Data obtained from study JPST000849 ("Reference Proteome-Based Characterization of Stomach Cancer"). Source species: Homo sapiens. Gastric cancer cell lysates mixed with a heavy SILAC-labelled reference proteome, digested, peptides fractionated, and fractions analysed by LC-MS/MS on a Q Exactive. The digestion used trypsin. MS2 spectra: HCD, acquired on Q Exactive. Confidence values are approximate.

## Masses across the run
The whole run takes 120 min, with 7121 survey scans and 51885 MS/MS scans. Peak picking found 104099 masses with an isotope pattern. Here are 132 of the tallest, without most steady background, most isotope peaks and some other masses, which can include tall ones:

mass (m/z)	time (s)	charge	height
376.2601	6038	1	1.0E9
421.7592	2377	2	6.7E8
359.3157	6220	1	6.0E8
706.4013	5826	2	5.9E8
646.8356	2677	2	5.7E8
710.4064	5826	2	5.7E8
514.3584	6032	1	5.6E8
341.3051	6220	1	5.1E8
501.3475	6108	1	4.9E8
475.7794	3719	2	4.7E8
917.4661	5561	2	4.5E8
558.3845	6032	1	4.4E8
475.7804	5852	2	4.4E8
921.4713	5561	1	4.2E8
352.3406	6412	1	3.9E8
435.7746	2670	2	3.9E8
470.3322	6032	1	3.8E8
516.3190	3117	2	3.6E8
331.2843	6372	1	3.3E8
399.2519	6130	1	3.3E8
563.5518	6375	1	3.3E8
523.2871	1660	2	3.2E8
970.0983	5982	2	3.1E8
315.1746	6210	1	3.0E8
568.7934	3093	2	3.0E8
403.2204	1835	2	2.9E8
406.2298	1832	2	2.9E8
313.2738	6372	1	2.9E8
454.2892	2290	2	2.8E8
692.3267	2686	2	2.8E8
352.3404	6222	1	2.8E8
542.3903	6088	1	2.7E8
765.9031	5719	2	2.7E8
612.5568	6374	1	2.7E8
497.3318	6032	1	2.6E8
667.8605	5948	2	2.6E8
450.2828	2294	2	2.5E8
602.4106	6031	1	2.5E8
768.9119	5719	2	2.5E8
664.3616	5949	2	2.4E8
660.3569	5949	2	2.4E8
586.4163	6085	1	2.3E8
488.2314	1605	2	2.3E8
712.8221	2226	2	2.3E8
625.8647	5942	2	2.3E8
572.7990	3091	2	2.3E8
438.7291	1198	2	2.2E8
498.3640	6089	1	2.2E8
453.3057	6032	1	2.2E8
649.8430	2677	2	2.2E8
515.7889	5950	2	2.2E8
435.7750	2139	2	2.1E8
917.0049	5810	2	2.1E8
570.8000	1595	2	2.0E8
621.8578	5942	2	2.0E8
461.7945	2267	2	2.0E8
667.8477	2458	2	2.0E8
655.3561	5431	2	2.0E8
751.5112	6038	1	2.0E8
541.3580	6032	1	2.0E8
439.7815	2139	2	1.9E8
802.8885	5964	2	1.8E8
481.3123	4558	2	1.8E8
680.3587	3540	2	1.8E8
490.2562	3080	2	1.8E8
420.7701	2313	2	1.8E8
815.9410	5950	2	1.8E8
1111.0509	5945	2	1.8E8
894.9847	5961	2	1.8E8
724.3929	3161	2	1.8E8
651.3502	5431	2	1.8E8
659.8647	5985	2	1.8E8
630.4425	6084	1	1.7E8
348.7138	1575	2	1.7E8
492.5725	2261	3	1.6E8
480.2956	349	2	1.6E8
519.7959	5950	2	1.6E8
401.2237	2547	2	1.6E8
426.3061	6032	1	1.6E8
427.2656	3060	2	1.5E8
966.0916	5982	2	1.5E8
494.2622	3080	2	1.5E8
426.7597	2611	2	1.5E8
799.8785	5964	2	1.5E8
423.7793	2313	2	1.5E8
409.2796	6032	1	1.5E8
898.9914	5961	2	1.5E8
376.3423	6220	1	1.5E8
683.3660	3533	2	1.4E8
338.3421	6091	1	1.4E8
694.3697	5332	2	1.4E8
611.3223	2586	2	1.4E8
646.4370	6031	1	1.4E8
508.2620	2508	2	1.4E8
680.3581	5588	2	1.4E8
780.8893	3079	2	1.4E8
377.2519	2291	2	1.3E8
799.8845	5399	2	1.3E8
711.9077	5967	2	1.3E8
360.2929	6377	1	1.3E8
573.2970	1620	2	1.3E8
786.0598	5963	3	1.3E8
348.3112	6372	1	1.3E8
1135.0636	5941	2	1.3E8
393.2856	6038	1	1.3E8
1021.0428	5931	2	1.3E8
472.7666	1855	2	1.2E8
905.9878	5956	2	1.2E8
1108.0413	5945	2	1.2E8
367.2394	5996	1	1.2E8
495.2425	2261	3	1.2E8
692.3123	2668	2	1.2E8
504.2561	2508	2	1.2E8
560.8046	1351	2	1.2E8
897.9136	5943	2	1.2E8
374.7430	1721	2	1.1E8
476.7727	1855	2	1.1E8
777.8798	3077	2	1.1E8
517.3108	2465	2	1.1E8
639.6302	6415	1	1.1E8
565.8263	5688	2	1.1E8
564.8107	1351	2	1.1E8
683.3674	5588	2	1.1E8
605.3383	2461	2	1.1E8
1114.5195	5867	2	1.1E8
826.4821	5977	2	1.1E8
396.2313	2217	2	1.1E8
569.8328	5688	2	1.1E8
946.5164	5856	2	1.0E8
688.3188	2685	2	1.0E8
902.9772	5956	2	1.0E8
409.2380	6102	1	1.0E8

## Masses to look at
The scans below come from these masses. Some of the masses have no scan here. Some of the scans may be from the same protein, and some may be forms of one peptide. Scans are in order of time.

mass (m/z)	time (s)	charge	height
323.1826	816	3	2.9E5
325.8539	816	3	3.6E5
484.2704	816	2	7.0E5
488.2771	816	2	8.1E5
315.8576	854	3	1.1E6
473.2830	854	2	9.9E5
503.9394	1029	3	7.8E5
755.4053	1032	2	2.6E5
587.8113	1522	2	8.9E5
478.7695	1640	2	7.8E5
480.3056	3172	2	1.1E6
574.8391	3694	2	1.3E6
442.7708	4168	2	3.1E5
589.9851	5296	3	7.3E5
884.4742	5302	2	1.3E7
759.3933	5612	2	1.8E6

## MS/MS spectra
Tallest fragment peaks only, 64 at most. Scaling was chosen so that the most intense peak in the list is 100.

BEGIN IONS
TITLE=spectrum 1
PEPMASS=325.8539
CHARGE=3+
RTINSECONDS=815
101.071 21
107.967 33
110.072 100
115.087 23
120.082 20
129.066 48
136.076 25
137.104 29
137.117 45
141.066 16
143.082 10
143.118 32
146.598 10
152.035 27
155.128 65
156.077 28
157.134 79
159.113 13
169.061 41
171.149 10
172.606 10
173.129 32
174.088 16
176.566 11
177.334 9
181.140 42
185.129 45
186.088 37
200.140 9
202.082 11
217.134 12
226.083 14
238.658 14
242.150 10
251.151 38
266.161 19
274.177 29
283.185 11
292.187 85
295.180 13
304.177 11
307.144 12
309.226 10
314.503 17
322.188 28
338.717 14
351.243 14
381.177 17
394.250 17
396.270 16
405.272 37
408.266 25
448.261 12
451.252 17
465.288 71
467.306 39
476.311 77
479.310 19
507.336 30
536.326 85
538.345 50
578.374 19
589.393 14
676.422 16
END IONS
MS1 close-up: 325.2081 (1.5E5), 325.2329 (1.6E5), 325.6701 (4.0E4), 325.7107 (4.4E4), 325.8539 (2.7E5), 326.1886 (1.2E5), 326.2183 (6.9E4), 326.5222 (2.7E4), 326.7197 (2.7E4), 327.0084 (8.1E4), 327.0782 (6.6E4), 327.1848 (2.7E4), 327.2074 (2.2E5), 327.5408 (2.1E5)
Suggested sequence: GQNSLALHK[Label:13C(6)15N(2)]
Estimated confidence: high
Protein: Ras-related protein Ral-A (RALA, P11233)
Ions assigned: 155.128: y1, 292.187: y2, 146.598: y2(2+), 405.272: y3, 476.311: y4, 238.658: y4(2+), 589.393: y5, 676.422: y6, 338.717: y6(2+), 186.088: b2, 137.117: y1-H2O, 274.177: y2-H2O, 451.252: y8-NH3(2+), 169.061: b2-NH3, 322.188: int(ALH), 101.071: Imm-Q, 110.072: Imm-H

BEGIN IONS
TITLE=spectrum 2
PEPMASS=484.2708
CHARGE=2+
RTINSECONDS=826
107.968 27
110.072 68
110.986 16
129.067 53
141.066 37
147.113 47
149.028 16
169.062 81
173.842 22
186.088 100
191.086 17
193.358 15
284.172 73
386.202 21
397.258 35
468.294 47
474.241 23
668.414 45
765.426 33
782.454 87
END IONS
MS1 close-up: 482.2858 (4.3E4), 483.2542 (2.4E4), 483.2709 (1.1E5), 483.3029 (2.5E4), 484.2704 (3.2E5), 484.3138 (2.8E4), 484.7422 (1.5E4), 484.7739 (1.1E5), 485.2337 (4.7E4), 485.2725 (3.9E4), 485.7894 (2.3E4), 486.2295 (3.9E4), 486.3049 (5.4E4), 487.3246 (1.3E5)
Against scan 1, the neutral mass is about 8.01 Da lighter. Recurring here: scan 1's b2. Shifted by that mass: scan 1's y1 to 147.113, y2 to 284.172, y3 to 397.258, y4 to 468.294, y6 to 668.414.
Suggested sequence: GQNSLALHK
Estimated confidence: high
Protein: Ras-related protein Ral-A (RALA, P11233)
Ions assigned: 147.113: y1, 284.172: y2, 397.258: y3, 468.294: y4, 668.414: y6, 782.454: y7, 186.088: b2, 765.426: y7-NH3, 169.062: b2-NH3, 386.202: int(NSLA), 110.072: Imm-H

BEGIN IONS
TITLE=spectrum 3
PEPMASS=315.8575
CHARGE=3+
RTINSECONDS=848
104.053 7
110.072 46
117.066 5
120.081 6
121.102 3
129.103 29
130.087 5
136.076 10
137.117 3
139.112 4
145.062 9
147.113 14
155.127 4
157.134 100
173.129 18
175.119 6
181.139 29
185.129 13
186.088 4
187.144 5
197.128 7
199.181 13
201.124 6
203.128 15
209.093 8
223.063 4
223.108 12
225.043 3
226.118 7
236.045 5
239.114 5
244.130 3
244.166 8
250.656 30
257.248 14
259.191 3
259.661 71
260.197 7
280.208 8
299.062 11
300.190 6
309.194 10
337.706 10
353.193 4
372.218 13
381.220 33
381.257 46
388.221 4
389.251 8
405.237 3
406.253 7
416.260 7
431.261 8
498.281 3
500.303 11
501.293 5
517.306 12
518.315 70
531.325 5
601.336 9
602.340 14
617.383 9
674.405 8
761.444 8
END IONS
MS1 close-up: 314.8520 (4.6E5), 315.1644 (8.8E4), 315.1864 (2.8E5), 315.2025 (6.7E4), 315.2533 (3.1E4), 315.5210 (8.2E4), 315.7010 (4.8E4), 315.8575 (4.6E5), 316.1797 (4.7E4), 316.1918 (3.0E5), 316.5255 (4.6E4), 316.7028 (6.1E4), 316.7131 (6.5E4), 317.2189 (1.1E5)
Suggested sequence: AISGVHTVR[Label:13C(6)]
Estimated confidence: high
Protein: Eukaryotic translation initiation factor 2 subunit 3B (EIF2S3B, Q2VIR3) (or a close relative)
Ions assigned: 181.139: y1, 280.208: y2, 381.257: y3, 518.315: y4, 259.661: y4(2+), 617.383: y5, 309.194: y5(2+), 674.405: y6, 337.706: y6(2+), 761.444: y7, 381.220: y7(2+), 185.129: b2, 500.303: y4-H2O, 501.293: y4-NH3, 250.656: y4-H2O(2+), 300.190: y5-H2O(2+), 372.218: y7-H2O(2+), 157.134: a2, 244.166: a3, 117.066: int(SG-CO), 145.062: int(SG), 173.129: int(IS-CO), 201.124: int(IS), 226.118: int(SGV-H2O), 239.114: int(HT), 244.130: int(SGV), 110.072: Imm-H

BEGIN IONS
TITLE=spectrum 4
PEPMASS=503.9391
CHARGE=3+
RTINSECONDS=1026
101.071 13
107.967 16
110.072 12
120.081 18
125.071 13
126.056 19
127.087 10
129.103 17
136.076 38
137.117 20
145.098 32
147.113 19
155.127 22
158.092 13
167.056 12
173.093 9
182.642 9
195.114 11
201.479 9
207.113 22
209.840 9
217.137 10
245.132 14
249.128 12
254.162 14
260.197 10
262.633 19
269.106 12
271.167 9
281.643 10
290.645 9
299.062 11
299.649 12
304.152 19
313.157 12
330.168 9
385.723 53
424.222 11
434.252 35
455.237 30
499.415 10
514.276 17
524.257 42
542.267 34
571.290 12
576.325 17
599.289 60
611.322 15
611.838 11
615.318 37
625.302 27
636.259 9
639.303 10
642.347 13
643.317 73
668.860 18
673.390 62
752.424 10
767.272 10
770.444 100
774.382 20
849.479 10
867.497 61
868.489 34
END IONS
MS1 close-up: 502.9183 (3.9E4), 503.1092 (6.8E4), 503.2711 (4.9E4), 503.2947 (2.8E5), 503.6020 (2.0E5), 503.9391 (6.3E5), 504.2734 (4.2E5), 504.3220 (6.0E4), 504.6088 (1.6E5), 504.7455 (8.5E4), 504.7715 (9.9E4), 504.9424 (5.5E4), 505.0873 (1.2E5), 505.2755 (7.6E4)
Suggested sequence: RPSNSTPPPTQLSK
Estimated confidence: high
Protein: Serine/threonine-protein phosphatase 2A 56 kDa regulatory subunit delta isoform (PPP2R5D, Q14738)
Ions assigned: 147.113: y1, 673.390: y6, 770.444: y7, 385.723: y7(2+), 867.497: y8, 434.252: y8(2+), 254.162: b2, 455.237: b4, 542.267: b5, 643.317: b6, 129.103: y1-H2O, 849.479: y8-H2O, 524.257: b5-H2O, 262.633: b5-H2O(2+), 625.302: b6-H2O, 313.157: b6-H2O(2+), 514.276: a5, 195.114: int(PP), 424.222: int(PPTQ), 101.071: Imm-Q

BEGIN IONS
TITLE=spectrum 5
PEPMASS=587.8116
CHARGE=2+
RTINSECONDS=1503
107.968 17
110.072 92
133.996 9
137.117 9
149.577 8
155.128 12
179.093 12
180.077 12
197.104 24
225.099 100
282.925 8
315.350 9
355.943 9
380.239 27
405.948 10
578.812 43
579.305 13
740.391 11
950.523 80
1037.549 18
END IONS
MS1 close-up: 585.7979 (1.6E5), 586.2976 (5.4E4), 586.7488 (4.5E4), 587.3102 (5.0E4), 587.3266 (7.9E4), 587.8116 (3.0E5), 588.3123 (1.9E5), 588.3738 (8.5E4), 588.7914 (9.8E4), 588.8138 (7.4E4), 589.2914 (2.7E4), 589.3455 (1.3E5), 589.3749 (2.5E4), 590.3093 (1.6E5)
Suggested sequence: HSPLHFRPPS
Estimated confidence: fairly high
Protein: Isoform 3 of Ribonuclease P protein subunit p21 (RPP21, Q9H633-3)
Ions assigned: 740.391: y6, 950.523: y8, 1037.549: y9, 225.099: b2, 197.104: a2, 578.812: prec-H2O(2+), 579.305: prec-NH3(2+), 110.072: Imm-H

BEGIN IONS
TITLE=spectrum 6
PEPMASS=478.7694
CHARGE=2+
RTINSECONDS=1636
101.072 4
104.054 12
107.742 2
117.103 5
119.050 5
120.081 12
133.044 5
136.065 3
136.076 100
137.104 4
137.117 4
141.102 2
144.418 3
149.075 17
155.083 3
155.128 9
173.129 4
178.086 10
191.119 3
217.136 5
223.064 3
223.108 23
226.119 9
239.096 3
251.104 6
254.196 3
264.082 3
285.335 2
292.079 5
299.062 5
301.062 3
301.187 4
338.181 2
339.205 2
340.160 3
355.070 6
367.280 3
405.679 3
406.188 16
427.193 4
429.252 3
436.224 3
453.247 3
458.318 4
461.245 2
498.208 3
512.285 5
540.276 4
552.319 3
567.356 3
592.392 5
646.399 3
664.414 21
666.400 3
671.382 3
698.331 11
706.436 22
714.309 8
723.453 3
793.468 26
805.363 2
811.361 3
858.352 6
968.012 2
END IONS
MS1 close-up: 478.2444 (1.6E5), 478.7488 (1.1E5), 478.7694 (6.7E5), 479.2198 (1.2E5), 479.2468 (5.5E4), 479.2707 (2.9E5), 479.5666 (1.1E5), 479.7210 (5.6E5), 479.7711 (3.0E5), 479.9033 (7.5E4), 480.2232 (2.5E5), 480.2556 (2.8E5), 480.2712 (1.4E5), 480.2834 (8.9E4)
Suggested sequence: YSGGPQIVK[Label:13C(6)15N(2)]
Estimated confidence: high
Protein: Serine/threonine-protein phosphatase 2A 56 kDa regulatory subunit delta isoform (PPP2R5D, Q14738)
Ions assigned: 155.128: y1, 254.196: y2, 367.280: y3, 592.392: y5, 706.436: y7, 793.468: y8, 251.104: b2, 137.117: y1-H2O, 223.108: a2, 155.083: int(GP), 226.119: int(PQ), 339.205: int(PQI), 340.160: int(GGPQ), 101.072: Imm-Q, 136.076: Imm-Y

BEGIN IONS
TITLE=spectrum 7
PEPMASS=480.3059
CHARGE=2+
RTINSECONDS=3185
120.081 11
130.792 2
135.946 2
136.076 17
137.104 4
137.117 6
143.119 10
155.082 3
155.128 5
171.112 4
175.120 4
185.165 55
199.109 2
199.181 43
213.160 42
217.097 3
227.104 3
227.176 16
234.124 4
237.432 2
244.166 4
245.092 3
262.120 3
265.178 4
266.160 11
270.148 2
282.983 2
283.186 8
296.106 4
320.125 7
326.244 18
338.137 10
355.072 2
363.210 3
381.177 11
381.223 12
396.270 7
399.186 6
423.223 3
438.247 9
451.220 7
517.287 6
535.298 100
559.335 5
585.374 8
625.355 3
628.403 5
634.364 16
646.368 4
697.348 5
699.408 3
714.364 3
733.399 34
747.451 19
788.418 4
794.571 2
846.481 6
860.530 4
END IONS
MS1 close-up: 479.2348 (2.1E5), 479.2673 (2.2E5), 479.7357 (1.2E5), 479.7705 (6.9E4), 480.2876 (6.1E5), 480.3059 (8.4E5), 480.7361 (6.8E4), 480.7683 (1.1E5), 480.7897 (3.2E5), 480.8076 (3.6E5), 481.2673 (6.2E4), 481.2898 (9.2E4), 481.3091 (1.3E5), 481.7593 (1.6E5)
Suggested sequence: VLLVPGPEK[Label:13C(6)15N(2)]
Estimated confidence: high
Protein: Synaptic vesicle membrane protein VAT-1 homolog (VAT1, Q99536)
Ions assigned: 155.128: y1, 381.223: y3, 438.247: y4, 535.298: y5, 634.364: y6, 747.451: y7, 860.530: y8, 213.160: b2, 326.244: b3, 137.117: y1-H2O, 266.160: y2-H2O, 363.210: y3-H2O, 517.287: y5-H2O, 185.165: a2, 155.082: int(PG), 199.109: int(PE-CO), 199.181: int(LL-CO), 227.104: int(PE), 227.176: int(LL), 381.177: int(PGPE)

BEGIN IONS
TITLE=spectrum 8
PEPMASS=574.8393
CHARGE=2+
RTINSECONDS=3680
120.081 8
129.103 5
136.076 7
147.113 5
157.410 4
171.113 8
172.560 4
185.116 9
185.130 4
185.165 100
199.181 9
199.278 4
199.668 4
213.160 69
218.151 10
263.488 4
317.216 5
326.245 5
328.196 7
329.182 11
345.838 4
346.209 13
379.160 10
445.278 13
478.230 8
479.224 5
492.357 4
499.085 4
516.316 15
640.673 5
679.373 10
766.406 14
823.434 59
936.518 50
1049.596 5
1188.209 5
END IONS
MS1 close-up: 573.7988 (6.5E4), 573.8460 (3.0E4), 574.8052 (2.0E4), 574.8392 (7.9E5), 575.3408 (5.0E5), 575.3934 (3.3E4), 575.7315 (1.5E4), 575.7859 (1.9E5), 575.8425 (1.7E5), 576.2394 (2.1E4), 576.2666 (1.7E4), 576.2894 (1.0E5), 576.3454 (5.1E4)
Suggested sequence: VLLGSYAVQAK
Estimated confidence: high
Protein: Ezrin (EZR, P15311)
Ions assigned: 147.113: y1, 218.151: y2, 346.209: y3, 445.278: y4, 516.316: y5, 679.373: y6, 766.406: y7, 823.434: y8, 936.518: y9, 1049.596: y10, 213.160: b2, 326.245: b3, 129.103: y1-H2O, 328.196: y3-H2O, 329.182: y3-NH3, 185.165: a2, 171.113: int(LG), 379.160: int(GSYA), 136.076: Imm-Y

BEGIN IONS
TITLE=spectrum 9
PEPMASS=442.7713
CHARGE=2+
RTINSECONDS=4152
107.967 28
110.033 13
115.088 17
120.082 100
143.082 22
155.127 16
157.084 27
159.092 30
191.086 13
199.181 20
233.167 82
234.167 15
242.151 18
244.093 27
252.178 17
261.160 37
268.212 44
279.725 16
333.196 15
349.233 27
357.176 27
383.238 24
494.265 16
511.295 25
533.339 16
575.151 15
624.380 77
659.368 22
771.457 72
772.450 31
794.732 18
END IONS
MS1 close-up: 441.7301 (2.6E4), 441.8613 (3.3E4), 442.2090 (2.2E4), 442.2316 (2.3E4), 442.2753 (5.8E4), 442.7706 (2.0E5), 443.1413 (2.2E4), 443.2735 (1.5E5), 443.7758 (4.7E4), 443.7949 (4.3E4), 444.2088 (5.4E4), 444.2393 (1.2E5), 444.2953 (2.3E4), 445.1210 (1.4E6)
Suggested sequence: IFLQDIK[Label:13C(6)15N(2)]
Estimated confidence: high
Protein: Ferritin heavy chain (FTH1, P02794)
Ions assigned: 155.127: y1, 268.212: y2, 383.238: y3, 511.295: y4, 624.380: y5, 771.457: y6, 261.160: b2, 494.265: y4-NH3, 233.167: a2, 242.151: int(LQ), 244.093: int(QD), 357.176: int(LQD), 120.082: Imm-F

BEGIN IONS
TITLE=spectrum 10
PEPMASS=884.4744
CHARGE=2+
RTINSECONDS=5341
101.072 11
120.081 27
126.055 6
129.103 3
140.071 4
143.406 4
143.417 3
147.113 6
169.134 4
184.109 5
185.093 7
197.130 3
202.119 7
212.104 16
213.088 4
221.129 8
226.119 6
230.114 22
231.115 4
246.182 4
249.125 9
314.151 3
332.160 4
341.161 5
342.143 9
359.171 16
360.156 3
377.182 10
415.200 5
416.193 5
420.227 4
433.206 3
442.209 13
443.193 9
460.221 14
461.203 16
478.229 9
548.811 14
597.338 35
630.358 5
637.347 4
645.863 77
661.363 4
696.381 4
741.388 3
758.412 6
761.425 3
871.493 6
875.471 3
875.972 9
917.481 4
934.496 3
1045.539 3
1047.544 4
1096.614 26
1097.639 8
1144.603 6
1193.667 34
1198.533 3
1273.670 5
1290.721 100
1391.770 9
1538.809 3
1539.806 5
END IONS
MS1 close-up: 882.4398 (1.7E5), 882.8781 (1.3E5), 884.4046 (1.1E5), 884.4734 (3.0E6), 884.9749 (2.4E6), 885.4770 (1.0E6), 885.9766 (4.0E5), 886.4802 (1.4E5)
Suggested sequence: QTFTPPPQLQQQQVK
Estimated confidence: high
Protein: Small proline-rich protein 3 (SPRR3, Q9UBC9)
Ions assigned: 147.113: y1, 246.182: y2, 630.358: y5, 758.412: y6, 871.493: y7, 1096.614: y9, 548.811: y9(2+), 1193.667: y10, 597.338: y10(2+), 1290.721: y11, 645.863: y11(2+), 1391.770: y12, 696.381: y12(2+), 230.114: b2, 377.182: b3, 478.229: b4, 129.103: y1-H2O, 741.388: y6-NH3, 637.347: y11-NH3(2+), 212.104: b2-H2O, 213.088: b2-NH3, 359.171: b3-H2O, 360.156: b3-NH3, 460.221: b4-H2O, 461.203: b4-NH3, 101.072: a1, 202.119: a2, 875.471: prec-H2O(2+), 875.972: prec-NH3(2+), 221.129: int(TF-CO), 226.119: int(PQ), 231.115: int(TF-H2O), 249.125: int(TF), 420.227: int(PPPQ), 661.363: int(PPPQLQ), 120.081: Imm-F

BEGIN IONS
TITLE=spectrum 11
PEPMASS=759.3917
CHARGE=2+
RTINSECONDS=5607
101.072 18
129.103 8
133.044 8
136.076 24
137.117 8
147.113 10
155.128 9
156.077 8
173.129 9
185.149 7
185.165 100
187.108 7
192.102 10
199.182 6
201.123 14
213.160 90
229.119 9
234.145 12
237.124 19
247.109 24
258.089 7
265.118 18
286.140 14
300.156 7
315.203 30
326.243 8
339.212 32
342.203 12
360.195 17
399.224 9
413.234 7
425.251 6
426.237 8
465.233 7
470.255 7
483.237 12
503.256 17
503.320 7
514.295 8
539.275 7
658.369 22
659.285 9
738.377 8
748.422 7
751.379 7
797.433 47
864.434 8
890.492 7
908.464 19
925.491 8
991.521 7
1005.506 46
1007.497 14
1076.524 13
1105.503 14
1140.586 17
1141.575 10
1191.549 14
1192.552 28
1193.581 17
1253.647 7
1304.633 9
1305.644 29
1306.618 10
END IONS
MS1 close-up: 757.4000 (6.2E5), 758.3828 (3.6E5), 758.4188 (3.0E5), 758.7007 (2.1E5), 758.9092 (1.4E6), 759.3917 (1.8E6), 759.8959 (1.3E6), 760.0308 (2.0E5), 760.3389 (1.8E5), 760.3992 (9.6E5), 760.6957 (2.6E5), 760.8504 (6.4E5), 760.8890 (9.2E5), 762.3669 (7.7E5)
Suggested sequence: YTLSQQPWAQPAK
Estimated confidence: high
Protein: Conserved oligomeric Golgi complex subunit 3 (COG3, Q96JB2)
Ions assigned: 147.113: y1, 315.203: y3, 514.295: y5, 797.433: y7, 399.224: y7(2+), 925.491: y8, 1140.586: y10, 1253.647: y11, 265.118: b2, 465.233: b4, 129.103: y1-H2O, 201.123: y2-NH3, 425.251: y4-H2O, 426.237: y4-NH3, 908.464: y8-NH3, 247.109: b2-H2O, 360.195: b3-H2O, 237.124: a2, 483.237: int(QPWA), 101.072: Imm-Q, 136.076: Imm-Y

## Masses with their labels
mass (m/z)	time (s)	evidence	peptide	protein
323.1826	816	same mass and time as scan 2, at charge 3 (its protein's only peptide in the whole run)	GQNSLALHK	RALA (rests on one peptide)
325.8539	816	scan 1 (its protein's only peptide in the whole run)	GQNSLALHK[Label:13C(6)15N(2)]	RALA (rests on one peptide)
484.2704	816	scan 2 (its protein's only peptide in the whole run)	GQNSLALHK	RALA (rests on one peptide)
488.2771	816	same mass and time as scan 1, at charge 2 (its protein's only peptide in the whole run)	GQNSLALHK[Label:13C(6)15N(2)]	RALA (rests on one peptide)
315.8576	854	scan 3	AISGVHTVR[Label:13C(6)]	EIF2S3B (or a close relative)
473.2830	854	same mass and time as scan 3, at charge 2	AISGVHTVR[Label:13C(6)]	EIF2S3B (or a close relative)
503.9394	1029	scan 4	RPSNSTPPPTQLSK	PPP2R5D
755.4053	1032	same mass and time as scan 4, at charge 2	RPSNSTPPPTQLSK	PPP2R5D
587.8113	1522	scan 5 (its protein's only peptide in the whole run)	HSPLHFRPPS	RPP21 (rests on one peptide)
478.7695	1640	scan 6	YSGGPQIVK[Label:13C(6)15N(2)]	PPP2R5D
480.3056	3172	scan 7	VLLVPGPEK[Label:13C(6)15N(2)]	VAT1
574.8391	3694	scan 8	VLLGSYAVQAK	EZR
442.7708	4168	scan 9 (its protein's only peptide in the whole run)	IFLQDIK[Label:13C(6)15N(2)]	FTH1 (rests on one peptide)
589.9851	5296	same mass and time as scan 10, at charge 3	QTFTPPPQLQQQQVK	SPRR3
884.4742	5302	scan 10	QTFTPPPQLQQQQVK	SPRR3
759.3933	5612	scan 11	YTLSQQPWAQPAK	COG3

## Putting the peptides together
- Scans 4 and 6: 2 peptides of Serine/threonine-protein phosphatase 2A 56 kDa regulatory subunit delta isoform (PPP2R5D, Q14738). These scans cover residues 58-71 and 74-82 of its 602 residues.